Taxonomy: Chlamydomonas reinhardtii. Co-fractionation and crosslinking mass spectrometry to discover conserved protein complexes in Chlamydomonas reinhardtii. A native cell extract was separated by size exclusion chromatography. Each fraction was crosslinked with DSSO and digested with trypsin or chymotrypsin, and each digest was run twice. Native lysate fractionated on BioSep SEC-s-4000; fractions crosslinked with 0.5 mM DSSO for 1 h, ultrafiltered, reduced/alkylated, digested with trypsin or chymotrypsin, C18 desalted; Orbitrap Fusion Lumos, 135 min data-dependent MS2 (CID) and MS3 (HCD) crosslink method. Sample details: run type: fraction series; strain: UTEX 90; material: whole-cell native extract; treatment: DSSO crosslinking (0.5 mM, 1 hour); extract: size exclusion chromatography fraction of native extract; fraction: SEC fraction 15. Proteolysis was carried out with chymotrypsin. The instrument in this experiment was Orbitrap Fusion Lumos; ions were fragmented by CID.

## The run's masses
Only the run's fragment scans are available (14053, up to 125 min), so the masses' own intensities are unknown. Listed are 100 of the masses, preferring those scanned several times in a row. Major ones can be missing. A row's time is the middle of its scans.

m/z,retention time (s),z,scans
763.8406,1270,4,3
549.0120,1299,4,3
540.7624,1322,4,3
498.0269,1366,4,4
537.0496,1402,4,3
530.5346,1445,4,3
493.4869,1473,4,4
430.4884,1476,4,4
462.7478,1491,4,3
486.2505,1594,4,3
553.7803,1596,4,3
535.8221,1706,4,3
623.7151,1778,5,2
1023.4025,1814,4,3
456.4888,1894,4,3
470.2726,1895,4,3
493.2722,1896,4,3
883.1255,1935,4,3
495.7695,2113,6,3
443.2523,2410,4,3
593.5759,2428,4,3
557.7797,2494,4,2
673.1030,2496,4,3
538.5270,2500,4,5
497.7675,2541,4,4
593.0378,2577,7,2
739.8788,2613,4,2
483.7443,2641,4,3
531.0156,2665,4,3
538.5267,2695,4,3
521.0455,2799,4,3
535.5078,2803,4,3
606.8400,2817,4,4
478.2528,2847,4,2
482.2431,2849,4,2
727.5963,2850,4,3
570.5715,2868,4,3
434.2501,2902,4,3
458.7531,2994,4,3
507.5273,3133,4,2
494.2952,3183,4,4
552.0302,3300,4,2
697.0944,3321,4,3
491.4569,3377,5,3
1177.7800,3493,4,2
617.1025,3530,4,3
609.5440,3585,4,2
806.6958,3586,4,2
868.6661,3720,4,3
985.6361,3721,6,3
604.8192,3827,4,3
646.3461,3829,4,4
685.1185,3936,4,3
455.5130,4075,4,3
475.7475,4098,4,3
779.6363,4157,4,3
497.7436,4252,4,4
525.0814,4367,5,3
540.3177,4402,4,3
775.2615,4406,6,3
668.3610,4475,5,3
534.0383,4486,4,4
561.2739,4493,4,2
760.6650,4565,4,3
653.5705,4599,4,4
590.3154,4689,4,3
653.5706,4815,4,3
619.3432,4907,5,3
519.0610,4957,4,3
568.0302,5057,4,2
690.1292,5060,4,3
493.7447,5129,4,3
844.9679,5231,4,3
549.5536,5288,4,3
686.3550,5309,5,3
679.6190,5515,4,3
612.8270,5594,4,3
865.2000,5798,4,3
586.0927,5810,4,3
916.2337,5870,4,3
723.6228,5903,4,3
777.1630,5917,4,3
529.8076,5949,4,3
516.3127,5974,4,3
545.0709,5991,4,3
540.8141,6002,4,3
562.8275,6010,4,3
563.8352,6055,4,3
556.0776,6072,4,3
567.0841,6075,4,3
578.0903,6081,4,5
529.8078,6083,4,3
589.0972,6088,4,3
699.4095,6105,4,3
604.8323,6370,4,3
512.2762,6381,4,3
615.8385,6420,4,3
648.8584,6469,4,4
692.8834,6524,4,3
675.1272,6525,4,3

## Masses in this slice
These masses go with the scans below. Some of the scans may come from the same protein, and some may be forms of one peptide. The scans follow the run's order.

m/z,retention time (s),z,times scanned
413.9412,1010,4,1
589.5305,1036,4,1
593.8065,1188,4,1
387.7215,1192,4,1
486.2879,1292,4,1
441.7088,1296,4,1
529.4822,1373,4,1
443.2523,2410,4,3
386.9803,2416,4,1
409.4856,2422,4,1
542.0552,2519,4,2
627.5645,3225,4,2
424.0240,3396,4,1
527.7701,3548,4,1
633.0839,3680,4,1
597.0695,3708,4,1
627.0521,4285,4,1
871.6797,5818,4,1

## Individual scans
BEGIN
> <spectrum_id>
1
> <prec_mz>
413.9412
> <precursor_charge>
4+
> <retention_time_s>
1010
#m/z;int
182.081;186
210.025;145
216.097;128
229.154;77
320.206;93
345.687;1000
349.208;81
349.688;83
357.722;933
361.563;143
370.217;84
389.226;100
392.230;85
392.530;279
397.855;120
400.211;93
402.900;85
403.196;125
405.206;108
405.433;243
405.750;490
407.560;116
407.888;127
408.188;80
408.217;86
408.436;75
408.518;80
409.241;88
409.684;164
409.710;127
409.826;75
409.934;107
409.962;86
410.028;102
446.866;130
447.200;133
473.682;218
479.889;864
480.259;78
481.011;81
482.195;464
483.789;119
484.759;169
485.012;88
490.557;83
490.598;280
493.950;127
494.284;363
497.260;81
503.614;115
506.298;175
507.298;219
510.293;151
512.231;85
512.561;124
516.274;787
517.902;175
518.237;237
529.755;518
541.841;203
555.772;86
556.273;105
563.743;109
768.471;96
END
Peptide: TNVM[Oxidation]RDDDGRSKGW (prob. 99%)
From: Gbp1p (GBP1, Q39568)
Assigned peaks: 216.097 [b2], 345.687 [y6^2], 397.855 [y10^3], 409.684 [p-NH3^4], 409.934 [p-NH3^4 13C], 446.866 [y11^3], 447.200 [y11^3 13C], 473.682 [b8-NH3^2], 479.889 [y12^3], 482.195 [b8^2], 517.902 [y13^3], 518.237 [int VM[Oxidation]RD]

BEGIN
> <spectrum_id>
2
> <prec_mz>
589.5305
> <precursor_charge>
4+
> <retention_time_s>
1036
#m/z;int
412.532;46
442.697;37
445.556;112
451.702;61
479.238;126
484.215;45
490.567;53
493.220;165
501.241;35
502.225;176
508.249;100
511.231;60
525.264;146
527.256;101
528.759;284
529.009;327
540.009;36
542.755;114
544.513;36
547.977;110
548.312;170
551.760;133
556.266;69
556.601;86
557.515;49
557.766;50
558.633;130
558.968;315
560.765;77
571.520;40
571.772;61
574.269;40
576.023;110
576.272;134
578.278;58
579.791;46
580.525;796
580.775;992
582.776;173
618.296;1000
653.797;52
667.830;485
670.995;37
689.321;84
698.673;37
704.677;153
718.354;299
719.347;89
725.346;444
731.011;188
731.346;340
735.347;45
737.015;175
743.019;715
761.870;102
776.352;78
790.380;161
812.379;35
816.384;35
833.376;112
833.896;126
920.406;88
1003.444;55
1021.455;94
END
Peptide: GADTRSTSGSTVADKNC[Carbamidomethyl]SKIHY (prob. 99%)
From: Proteasome subunit beta (CHLRE_10g424400v5, A8ICB3)
Assigned peaks: 412.532 [y10^3], 445.556 [y11^3], 451.702 [b10-H2O^2], 479.238 [y12^3], 484.215 [b5-NH3], 501.241 [b5], 502.225 [b11-H2O^2], 508.249 [y13^3], 511.231 [b11^2], 525.264 [y8^2], 527.256 [y14^3], 528.759 [y19^4], 529.009 [y19^4 13C], 551.760 [b12-H2O^2], 556.266 [y15^3], 556.601 [y15^3 13C], 557.515 [y20^4], 557.766 [y20^4 13C], 560.765 [b12^2], 574.269 [y9-NH3^2], 582.776 [y9^2], 618.296 [y10^2], 653.797 [b14^2], 667.830 [y11^2], 670.995 [y18^3], 689.321 [b7], 704.677 [y19^3], 718.354 [y12^2], 725.346 [b21^3], 743.019 [y20^3], 761.870 [y13^2], 776.352 [b8], 790.380 [y14^2], 833.376 [b9], 833.896 [y15^2], 920.406 [b10], 1003.444 [b11-H2O], 1021.455 [b11]

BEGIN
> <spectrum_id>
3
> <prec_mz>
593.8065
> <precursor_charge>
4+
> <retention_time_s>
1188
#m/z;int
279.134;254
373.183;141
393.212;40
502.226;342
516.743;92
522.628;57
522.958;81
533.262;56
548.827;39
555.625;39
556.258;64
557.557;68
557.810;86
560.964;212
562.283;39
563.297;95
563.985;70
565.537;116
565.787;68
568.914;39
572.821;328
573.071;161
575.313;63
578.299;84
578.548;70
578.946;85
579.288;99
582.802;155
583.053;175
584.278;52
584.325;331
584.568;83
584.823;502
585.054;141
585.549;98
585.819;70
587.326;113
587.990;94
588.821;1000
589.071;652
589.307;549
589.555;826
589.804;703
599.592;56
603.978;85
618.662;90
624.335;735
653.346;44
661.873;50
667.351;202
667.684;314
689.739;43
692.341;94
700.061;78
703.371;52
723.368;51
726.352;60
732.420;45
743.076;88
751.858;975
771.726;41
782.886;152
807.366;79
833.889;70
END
Peptide: RTDEIRRSKPTPQDEMRSGL (prob. 90%)
From: Phosphoenolpyruvate carboxylase 1 (Ppc1, P81831)
Assigned peaks: 373.183 [b3], 502.226 [b4], 516.743 [y9^2], 560.964 [b14^3], 563.297 [y5], 589.307 [p-H2O^4], 589.555 [p-NH3^4], 589.804 [p-NH3^4 13C], 603.978 [b15^3], 624.335 [y16^3], 661.873 [b11-H2O^2], 667.351 [y17^3], 667.684 [y17^3 13C], 692.341 [y6], 807.366 [y7]

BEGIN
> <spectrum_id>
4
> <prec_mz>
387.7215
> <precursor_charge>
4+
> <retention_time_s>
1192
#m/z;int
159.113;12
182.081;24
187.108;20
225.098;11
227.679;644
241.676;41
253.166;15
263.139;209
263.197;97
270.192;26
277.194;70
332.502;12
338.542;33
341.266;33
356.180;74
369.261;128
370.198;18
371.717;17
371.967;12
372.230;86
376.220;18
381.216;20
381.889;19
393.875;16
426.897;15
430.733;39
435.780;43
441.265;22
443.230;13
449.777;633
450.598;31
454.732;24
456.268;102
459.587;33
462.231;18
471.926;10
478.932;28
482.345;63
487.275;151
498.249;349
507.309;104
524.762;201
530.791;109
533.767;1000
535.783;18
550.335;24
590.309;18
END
Peptide: LRVIASNKDRNVY (prob. 99%)
From: Large ribosomal subunit protein eL22 (CHLRE_07g357850v5, A8JI94)
Assigned peaks: 182.081 [y1], 241.676 [b4^2], 253.166 [b2-NH3], 263.139 [y2-H2O], 270.192 [b2], 277.194 [b5^2], 332.502 [y8^3], 341.266 [a3], 356.180 [y9^3], 369.261 [b3], 393.875 [y10^3], 426.897 [y11^3], 454.732 [y7^2], 456.268 [b12^3], 478.932 [y12^3], 482.345 [b4], 498.249 [y8^2], 524.762 [y9-H2O^2], 533.767 [y9^2], 590.309 [y10^2]

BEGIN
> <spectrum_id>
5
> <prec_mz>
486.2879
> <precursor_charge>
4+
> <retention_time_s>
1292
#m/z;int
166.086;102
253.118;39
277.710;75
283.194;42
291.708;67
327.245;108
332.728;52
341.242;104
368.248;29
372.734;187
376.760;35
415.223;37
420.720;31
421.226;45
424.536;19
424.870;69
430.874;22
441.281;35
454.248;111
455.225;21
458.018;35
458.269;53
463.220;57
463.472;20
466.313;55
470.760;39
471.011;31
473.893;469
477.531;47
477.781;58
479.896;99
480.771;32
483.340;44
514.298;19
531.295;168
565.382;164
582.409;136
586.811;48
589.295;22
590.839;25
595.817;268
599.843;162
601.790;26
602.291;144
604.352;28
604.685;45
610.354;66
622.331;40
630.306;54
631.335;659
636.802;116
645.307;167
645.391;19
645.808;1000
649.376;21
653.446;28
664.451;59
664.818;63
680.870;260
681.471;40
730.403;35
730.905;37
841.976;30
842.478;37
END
Peptide: KRVVVVAETSEVKQEKL (prob. 99%)
From: Uncharacterized protein (CHLRE_07g340200v5, A8ITK6)
Assigned peaks: 283.194 [b5-NH3^2], 291.708 [b5^2], 332.728 [b6-NH3^2], 341.242 [b6^2], 368.248 [b7-NH3^2], 372.734 [y6^2], 376.760 [b7^2], 421.226 [y11^3], 441.281 [b8^2], 454.248 [y12^3], 466.313 [b4-NH3], 480.771 [y8^2], 483.340 [b4], 514.298 [int KQEK], 531.295 [y9^2], 565.382 [b5-NH3], 582.409 [b5], 586.811 [y10-H2O^2], 590.839 [b11-H2O^2], 595.817 [y10^2], 599.843 [b11^2], 604.352 [b16^3], 604.685 [b16^3 13C], 622.331 [y11-H2O^2], 631.335 [y11^2], 645.391 [y5], 649.376 [b12^2], 664.451 [b6-NH3], 680.870 [y12^2], 681.471 [b6], 730.403 [y13^2], 730.905 [y13^2 13C], 841.976 [b15^2], 842.478 [b15^2 13C]

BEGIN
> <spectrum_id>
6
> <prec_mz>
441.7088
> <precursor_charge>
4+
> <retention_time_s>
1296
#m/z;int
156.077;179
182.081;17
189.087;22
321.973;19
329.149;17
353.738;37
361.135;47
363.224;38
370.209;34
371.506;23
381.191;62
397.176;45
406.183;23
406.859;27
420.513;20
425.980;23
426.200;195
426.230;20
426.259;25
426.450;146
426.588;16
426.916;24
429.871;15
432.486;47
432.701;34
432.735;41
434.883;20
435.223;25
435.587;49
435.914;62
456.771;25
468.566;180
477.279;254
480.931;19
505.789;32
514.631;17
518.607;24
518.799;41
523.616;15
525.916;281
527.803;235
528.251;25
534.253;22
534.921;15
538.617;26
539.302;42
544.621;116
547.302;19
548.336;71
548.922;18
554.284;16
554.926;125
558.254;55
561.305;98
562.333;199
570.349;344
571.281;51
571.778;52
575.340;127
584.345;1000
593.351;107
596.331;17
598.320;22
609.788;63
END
Peptide: TSGDGKPAHKDFGHFY (prob. 90%)
From: Beta-ureidopropionase (CHLRE_01g022650v5, A8HPY4)
Assigned peaks: 182.081 [y1], 189.087 [b2], 329.149 [y2], 361.135 [b4], 406.859 [y10^3], 426.200 [b9^2], 468.566 [y12^3], 525.916 [y14^3], 528.251 [b15^3], 554.926 [y15^3], 609.788 [y10^2]

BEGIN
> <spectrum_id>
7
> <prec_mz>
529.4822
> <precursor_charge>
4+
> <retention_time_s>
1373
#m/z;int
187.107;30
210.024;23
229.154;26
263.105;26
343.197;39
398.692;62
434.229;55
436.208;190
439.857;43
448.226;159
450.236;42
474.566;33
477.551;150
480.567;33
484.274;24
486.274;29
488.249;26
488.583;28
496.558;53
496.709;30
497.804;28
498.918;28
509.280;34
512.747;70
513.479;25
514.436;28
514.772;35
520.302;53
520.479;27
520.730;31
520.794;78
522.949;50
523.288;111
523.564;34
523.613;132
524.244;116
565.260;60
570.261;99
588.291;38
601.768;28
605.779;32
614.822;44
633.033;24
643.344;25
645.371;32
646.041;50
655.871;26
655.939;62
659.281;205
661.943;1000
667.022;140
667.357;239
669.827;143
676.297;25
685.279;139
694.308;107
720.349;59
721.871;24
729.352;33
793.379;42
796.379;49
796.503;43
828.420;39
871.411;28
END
Peptide: KKSGGPSDGGDSEDLGDHDEL (prob. 90%)
From: Uncharacterized protein (CHLRE_02g080700v5, A8I7T8)
Assigned peaks: 439.857 [b14^3], 477.551 [b15^3], 496.558 [b16^3], 601.768 [b13^2], 659.281 [b14^2], 661.943 [b20^3], 685.279 [y6]

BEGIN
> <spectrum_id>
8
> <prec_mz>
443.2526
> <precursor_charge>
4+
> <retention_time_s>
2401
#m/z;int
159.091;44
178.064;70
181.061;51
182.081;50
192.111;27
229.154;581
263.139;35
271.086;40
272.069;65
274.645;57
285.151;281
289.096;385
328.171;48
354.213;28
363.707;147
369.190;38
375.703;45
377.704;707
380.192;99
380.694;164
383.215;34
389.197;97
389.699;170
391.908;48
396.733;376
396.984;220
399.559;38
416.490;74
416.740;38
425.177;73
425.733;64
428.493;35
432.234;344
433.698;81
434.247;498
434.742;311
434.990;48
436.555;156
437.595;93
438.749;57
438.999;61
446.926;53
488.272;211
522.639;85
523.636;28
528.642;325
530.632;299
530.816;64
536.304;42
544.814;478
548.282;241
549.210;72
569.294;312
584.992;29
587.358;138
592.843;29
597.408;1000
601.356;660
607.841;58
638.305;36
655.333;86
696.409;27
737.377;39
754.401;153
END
Peptide: KRYRELELIHARW (prob. 90%)
From: Chlorophyll a-b binding protein, chloroplastic (Lhcb3, Q9ZSJ4)
Assigned peaks: 159.091 [imm(W)], 285.151 [y4^2], 432.234 [y3], 438.749 [p-H2O^4], 438.999 [p-NH3^4], 446.926 [b10^3], 488.272 [b7^2], 522.639 [b12^3], 536.304 [b8-NH3^2], 544.814 [b8^2], 569.294 [y4], 592.843 [b9-NH3^2], 601.356 [b9^2]

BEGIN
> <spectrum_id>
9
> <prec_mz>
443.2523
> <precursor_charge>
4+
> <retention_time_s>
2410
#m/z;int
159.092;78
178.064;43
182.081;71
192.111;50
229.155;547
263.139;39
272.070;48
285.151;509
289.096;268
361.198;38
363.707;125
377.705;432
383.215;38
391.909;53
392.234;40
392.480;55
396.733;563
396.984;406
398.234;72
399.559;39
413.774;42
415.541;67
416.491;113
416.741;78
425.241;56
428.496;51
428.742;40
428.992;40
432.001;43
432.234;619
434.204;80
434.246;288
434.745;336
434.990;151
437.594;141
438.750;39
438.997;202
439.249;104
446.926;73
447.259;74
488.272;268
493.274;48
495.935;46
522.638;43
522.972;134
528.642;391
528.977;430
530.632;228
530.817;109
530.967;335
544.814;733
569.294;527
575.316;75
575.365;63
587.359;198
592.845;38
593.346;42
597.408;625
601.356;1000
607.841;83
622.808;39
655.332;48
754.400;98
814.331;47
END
The same precursor as scan 8 and at about the same time. Shared peaks include scan 8's b7^2, b8^2, b9^2, b10^3, b12^3, y3, y4 and y4^2.
Peptide: KRYRELELIHARW (prob. 99%)
From: Chlorophyll a-b binding protein, chloroplastic (Lhcb3, Q9ZSJ4)
Assigned peaks: 159.092 [imm(W)], 285.151 [y4^2], 361.198 [y2], 398.234 [y6^2], 432.234 [y3], 438.750 [p-H2O^4], 438.997 [p-NH3^4], 439.249 [p-NH3^4 13C], 446.926 [b10^3], 447.259 [b10^3 13C], 488.272 [b7^2], 493.274 [int ELIH], 495.935 [y11^3], 522.638 [b12^3], 544.814 [b8^2], 569.294 [y4], 592.845 [b9-NH3^2], 593.346 [b9-NH3^2 13C], 601.356 [b9^2]

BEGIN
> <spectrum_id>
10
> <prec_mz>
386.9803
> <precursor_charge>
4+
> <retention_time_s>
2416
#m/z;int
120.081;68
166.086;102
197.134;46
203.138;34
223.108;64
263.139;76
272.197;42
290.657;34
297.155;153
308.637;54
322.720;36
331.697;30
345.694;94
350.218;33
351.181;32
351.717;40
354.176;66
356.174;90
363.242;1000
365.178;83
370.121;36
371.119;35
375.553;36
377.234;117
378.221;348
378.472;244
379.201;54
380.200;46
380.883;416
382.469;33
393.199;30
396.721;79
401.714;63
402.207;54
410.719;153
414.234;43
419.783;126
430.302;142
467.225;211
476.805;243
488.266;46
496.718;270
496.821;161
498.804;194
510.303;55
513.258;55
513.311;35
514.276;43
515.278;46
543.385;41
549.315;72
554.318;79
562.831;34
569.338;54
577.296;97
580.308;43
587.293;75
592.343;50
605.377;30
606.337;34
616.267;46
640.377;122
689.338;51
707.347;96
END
Peptide: LHVAGDNLPARRLL (prob. 90%)
From: HNH nuclease domain-containing protein (CHLRE_02g111300v5, A8I392)
Assigned peaks: 297.155 [b6^2], 350.218 [b3], 354.176 [b7^2], 363.242 [y6^2], 375.553 [y10^3], 401.714 [b8-H2O^2], 402.207 [b8-NH3^2], 410.719 [b8^2], 419.783 [y7^2], 476.805 [y8^2], 554.318 [y10-NH3^2], 562.831 [y10^2], 689.338 [b7-H2O], 707.347 [b7]

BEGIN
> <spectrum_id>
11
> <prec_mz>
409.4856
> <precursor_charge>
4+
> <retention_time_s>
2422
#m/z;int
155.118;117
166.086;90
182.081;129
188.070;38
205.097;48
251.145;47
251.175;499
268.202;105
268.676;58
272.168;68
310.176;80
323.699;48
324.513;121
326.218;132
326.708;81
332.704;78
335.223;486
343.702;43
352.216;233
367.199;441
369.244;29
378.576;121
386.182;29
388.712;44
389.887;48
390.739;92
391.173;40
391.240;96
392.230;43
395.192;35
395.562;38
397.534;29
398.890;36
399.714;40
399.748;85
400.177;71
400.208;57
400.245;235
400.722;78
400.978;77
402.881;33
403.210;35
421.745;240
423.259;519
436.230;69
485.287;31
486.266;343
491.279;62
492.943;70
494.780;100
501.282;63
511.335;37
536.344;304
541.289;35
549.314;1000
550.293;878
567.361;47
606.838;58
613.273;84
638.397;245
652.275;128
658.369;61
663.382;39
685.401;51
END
Peptide: LRERSTVEQLIKY (prob. 99%)
From: Uncharacterized protein (CHLRE_12g484150v5, A0A2K3D1N3)
Assigned peaks: 182.081 [y1], 268.676 [y4^2], 310.176 [y2], 324.513 [b8^3], 332.704 [y5^2], 367.199 [b9^3], 388.712 [y6-NH3^2], 421.745 [b7^2], 423.259 [y3], 485.287 [b12^3], 486.266 [b8^2], 536.344 [y4], 541.289 [b9-H2O^2], 550.293 [b9^2], 606.838 [b10^2], 663.382 [b11^2]

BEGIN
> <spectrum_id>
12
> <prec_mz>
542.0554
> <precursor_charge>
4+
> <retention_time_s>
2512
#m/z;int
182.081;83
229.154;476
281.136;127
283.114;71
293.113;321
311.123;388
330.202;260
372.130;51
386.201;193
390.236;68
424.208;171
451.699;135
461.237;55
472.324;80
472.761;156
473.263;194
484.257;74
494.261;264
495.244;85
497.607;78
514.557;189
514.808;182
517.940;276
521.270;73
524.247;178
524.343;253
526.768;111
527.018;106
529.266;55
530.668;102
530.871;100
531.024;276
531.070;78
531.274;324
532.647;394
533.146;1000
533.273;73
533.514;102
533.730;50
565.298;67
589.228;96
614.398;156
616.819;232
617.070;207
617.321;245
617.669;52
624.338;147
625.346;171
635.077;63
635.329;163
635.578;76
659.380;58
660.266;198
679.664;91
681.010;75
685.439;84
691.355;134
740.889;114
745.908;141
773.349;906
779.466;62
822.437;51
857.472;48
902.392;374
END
Peptide: KRM[Oxidation]PEGVRADPQVAAAARLL (prob. 90%)
From: CSN8/PSMD8/EIF3K domain-containing protein (CHLRE_14g608850v5, A0A2K3CX68)
Assigned peaks: 386.201 [b10^3], 461.237 [b12^3], 472.324 [y4], 494.261 [b13^3], 517.940 [b14^3], 565.298 [b16^3], 614.398 [y6], 685.439 [y7], 691.355 [b12^2], 740.889 [b13^2]

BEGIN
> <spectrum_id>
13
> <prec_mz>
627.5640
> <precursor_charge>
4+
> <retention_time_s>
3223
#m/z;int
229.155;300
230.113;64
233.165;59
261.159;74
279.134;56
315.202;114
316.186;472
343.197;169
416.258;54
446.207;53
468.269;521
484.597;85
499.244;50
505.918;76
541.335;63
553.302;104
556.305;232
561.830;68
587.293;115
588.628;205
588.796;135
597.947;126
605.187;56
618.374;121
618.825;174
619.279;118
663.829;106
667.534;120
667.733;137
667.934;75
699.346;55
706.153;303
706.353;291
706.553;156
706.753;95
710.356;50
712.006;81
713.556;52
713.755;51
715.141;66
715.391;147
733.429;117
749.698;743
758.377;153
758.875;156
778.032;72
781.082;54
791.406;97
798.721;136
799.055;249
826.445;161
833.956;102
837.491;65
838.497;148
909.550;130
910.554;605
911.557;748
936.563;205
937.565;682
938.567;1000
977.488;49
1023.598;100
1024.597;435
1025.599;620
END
Peptide: KIDDHM[Oxidation]GIAIAGLTGDGRSLC[Carbamidomethyl]KY (prob. 60%)
From: Proteasome endopeptidase complex (CHLRE_06g304300v5, A0A2K3DR83), if the peptide is right
Assigned peaks: 499.244 [b9^2], 663.829 [y12^2], 699.346 [y13^2], 791.406 [y15^2]

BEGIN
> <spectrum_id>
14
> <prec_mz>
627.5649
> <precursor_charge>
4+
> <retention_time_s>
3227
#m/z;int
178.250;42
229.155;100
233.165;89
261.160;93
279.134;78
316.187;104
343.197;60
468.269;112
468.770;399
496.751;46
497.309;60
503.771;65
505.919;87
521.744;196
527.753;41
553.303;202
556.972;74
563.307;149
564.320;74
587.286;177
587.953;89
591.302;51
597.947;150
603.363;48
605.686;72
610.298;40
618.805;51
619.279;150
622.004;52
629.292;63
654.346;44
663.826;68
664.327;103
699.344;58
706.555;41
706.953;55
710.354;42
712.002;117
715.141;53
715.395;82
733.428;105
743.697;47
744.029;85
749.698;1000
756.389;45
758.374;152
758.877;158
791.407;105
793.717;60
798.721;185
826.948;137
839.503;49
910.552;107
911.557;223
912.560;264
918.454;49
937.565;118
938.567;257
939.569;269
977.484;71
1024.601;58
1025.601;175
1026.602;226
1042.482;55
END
Peptide: KIDDHM[Oxidation]GIAIAGLTGDGRSLC[Carbamidomethyl]KY (prob. 60%)
From: Proteasome endopeptidase complex (CHLRE_06g304300v5, A0A2K3DR83), if the peptide is right
Assigned peaks: 591.302 [b11^2], 663.826 [y12^2], 664.327 [y12^2 13C], 699.344 [y13^2], 791.407 [y15^2], 793.717 [y22^3]

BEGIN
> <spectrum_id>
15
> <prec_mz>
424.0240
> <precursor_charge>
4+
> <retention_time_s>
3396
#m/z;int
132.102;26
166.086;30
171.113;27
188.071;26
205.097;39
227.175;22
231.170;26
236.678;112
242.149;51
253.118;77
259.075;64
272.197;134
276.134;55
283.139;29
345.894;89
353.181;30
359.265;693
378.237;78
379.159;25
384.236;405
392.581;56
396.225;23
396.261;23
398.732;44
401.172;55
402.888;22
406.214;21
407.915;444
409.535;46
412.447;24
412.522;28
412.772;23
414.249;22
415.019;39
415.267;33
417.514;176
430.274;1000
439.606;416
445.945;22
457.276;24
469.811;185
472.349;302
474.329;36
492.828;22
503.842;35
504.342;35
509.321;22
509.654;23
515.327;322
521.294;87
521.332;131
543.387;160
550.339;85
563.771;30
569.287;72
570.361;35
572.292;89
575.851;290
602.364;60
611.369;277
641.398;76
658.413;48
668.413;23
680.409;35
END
Peptide: DKVKRLVVPDALKVL (prob. 99%)
From: 60S ribosomal protein L13a (CHLRE_12g532550v5, A0A2K3D4X3)
Assigned peaks: 132.102 [y1], 231.170 [y2], 236.678 [y4^2], 272.197 [y5^2], 345.894 [b9^3], 359.265 [y3], 378.237 [y7^2], 384.236 [b10^3], 407.915 [b11^3], 469.811 [b8^2], 472.349 [y4], 521.332 [b14^3], 543.387 [y5], 575.851 [b10^2], 602.364 [b11-H2O^2], 611.369 [b11^2], 658.413 [y6]

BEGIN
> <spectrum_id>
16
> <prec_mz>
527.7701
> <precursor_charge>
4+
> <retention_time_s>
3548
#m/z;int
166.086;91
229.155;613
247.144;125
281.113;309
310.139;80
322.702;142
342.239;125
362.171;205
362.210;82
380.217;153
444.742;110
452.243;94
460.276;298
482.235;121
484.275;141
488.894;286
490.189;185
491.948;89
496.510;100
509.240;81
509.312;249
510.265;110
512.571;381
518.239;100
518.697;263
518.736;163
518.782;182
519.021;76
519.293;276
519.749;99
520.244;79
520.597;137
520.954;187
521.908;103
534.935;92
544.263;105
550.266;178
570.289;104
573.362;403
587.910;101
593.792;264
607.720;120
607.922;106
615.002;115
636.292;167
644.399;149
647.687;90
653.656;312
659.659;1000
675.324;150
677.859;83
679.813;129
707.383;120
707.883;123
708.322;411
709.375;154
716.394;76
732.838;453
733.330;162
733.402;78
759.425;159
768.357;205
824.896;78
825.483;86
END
Peptide: AKGKPIMTDEDYDALKAEL (prob. 90%)
From: Uncharacterized protein (CHLRE_07g340200v5, A8ITK6)
Assigned peaks: 322.702 [y6^2], 380.217 [y7^2], 460.276 [y4], 488.894 [b13^3], 512.571 [b14^3], 550.266 [b15^3], 573.362 [y5], 593.792 [b11^2], 644.399 [y6], 659.659 [b18^3], 675.324 [b12^2], 732.838 [b13^2], 759.425 [y7], 768.357 [b14^2], 824.896 [b15^2]

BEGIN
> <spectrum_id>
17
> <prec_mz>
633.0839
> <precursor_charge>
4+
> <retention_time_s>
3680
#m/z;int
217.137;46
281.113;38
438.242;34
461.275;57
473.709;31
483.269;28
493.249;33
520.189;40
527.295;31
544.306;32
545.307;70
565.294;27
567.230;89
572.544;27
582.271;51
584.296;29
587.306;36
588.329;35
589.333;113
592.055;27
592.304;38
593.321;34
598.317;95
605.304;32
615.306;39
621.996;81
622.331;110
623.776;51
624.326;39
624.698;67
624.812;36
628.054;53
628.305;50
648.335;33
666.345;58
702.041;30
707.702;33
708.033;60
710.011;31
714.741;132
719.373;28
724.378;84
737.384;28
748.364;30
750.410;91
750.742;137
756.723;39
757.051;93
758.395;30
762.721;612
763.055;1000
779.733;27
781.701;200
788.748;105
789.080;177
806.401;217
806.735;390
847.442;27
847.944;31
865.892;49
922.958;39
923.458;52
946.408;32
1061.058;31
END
Peptide: GPRGLMPNPKAGTVTTDVAGTVKDF (prob. 90%)
From: Ribosomal protein (CHLRE_02g088900v5, A8I8Z4)
Assigned peaks: 281.113 [y2], 565.294 [b17^3], 592.304 [y5-NH3], 598.317 [b18^3], 621.996 [b19^3], 622.331 [b19^3 13C], 648.335 [y6-H2O], 666.345 [y6], 707.702 [b22^3], 708.033 [b22^3 13C], 719.373 [y7-H2O], 737.384 [y7], 750.410 [b23^3], 750.742 [b23^3 13C], 788.748 [b24^3], 789.080 [b24^3 13C], 806.401 [b8-NH3], 847.442 [b17^2], 847.944 [b17^2 13C], 1061.058 [b22^2]

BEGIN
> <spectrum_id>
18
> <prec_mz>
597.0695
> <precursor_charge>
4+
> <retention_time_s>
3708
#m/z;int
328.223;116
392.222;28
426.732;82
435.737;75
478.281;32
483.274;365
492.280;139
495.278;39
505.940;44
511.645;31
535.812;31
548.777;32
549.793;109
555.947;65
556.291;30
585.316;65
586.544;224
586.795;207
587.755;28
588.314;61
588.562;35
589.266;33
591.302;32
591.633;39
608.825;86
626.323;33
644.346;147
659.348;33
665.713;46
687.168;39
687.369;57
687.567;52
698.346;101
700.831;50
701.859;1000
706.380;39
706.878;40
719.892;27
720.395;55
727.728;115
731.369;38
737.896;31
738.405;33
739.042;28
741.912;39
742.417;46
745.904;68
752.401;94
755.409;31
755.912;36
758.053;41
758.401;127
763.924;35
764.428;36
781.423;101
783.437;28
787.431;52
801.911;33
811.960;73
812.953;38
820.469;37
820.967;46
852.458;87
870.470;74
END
Peptide: NLKAVQESIDANKPPGAKGVYW (prob. 90%)
From: Ribosomal protein (CHLRE_02g088900v5, A8I8Z4)
Assigned peaks: 392.222 [b7^2], 426.732 [b8-H2O^2], 435.737 [b8^2], 483.274 [b9-H2O^2], 492.280 [b9^2], 505.940 [y14^3], 549.793 [b10^2], 585.316 [b11^2], 608.825 [y11^2], 644.346 [y12^2], 701.859 [y13^2], 706.380 [b13^2], 706.878 [b13^2 13C], 727.728 [b21^3], 745.904 [b14-H2O^2], 758.401 [y14^2], 783.437 [b7], 801.911 [y15^2], 852.458 [b8-H2O], 870.470 [b8]

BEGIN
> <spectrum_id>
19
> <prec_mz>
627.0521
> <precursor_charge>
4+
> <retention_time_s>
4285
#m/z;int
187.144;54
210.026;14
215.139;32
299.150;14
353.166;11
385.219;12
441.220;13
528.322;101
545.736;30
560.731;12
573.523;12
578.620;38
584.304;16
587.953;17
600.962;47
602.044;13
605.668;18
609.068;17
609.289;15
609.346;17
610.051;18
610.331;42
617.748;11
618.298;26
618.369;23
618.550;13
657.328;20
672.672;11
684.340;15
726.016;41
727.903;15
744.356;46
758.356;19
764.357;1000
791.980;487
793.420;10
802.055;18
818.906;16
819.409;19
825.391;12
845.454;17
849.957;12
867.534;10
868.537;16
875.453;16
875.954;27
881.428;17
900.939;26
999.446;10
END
Peptide: TIDC[Carbamidomethyl]SKPVEDKIM[Oxidation]DISSFEKF (prob. 90%)
From: Large ribosomal subunit protein eL22 (CHLRE_07g357850v5, A8JI94)
Assigned peaks: 187.144 [a2], 215.139 [b2], 353.166 [b6^2], 573.523 [y19^4], 587.953 [b15^3], 600.962 [y15^3], 657.328 [y5], 672.672 [y17^3], 726.016 [y18^3], 744.356 [y6], 758.356 [b13-H2O^2], 764.357 [y19^3], 802.055 [y20^3], 881.428 [b15^2], 900.939 [y15^2]

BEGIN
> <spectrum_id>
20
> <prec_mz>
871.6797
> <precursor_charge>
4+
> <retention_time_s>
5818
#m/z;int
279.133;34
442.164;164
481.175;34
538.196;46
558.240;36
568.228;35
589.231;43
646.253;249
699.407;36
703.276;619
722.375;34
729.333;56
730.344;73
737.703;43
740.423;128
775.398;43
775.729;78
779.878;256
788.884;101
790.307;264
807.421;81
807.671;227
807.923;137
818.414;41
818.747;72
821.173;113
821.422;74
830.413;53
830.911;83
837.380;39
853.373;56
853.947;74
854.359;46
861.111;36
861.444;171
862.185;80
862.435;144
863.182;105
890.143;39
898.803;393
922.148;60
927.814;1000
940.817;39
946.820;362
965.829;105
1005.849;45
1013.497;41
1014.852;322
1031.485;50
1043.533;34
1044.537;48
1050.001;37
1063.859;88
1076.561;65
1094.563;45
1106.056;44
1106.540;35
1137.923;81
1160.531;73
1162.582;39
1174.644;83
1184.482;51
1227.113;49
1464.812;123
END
Peptide: TQNDNIKLAKDAGADVVGGDDLIEKISGGFM[Oxidation]EF (prob. 90%)
From: Ribosomal protein (CHLRE_02g088900v5, A8I8Z4)
Assigned peaks: 442.164 [y3], 481.175 [int GFM[Oxidation]E], 589.231 [y4], 646.253 [y5], 703.276 [y6], 737.703 [b22^3], 775.398 [b23^3], 775.729 [b23^3 13C], 790.307 [y7], 818.414 [b24^3], 818.747 [b24^3 13C], 861.111 [b25^3], 898.803 [b26^3], 927.814 [b27^3], 946.820 [b28^3], 965.829 [b29^3], 1014.852 [b30^3], 1031.485 [y9], 1063.859 [b31^3], 1106.056 [b22^2], 1160.531 [y10], 1162.582 [b23^2], 1227.113 [b24^2]

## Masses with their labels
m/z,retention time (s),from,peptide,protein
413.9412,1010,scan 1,TNVM[Oxidation]RDDDGRSKGW,GBP1
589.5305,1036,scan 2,GADTRSTSGSTVADKNC[Carbamidomethyl]SKIHY,Proteasome subunit beta (A8ICB3)
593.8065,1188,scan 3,RTDEIRRSKPTPQDEMRSGL,Ppc1
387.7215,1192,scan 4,LRVIASNKDRNVY,Large ribosomal subunit protein eL22 (A8JI94)
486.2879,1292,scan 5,KRVVVVAETSEVKQEKL,Uncharacterized protein (A8ITK6)
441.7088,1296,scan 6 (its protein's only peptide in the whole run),TSGDGKPAHKDFGHFY,Beta-ureidopropionase (A8HPY4) (rests on one peptide)
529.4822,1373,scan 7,KKSGGPSDGGDSEDLGDHDEL,Uncharacterized protein (A8I7T8)
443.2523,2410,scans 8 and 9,KRYRELELIHARW,Lhcb3
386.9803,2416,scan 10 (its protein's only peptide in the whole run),LHVAGDNLPARRLL,HNH nuclease domain-containing protein (A8I392) (rests on one peptide)
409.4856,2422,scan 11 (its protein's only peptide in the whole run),LRERSTVEQLIKY,Uncharacterized protein (A0A2K3D1N3) (rests on one peptide)
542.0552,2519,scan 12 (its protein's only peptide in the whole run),KRM[Oxidation]PEGVRADPQVAAAARLL,CSN8/PSMD8/EIF3K domain-containing protein (A0A2K3CX68) (rests on one peptide)
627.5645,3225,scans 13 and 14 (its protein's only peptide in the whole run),KIDDHM[Oxidation]GIAIAGLTGDGRSLC[Carbamidomethyl]KY (uncertain),"Proteasome endopeptidase complex (A0A2K3DR83), if the peptide is right (rests on one peptide)"
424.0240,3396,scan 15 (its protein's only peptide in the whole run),DKVKRLVVPDALKVL,60S ribosomal protein L13a (A0A2K3D4X3) (rests on one peptide)
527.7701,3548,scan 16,AKGKPIMTDEDYDALKAEL,Uncharacterized protein (A8ITK6)
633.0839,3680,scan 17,GPRGLMPNPKAGTVTTDVAGTVKDF,Ribosomal protein (A8I8Z4)
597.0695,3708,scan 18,NLKAVQESIDANKPPGAKGVYW,Ribosomal protein (A8I8Z4)
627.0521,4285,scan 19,TIDC[Carbamidomethyl]SKPVEDKIM[Oxidation]DISSFEKF,Large ribosomal subunit protein eL22 (A8JI94)
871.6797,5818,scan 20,TQNDNIKLAKDAGADVVGGDDLIEKISGGFM[Oxidation]EF,Ribosomal protein (A8I8Z4)

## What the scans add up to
- Scans 4 and 19: 2 peptides of Large ribosomal subunit protein eL22 (CHLRE_07g357850v5, A8JI94). These scans cover residues 22-42 and 99-111 of its 127 residues.
- Scans 5 and 16: 2 peptides of Uncharacterized protein (CHLRE_07g340200v5, A8ITK6). These scans cover residues 135-153 and 297-313 of its 333 residues.
- Scans 17, 18 and 20: 3 peptides of Ribosomal protein (CHLRE_02g088900v5, A8I8Z4). These scans cover residues 139-171, 192-216 and 248-269 of its 297 residues.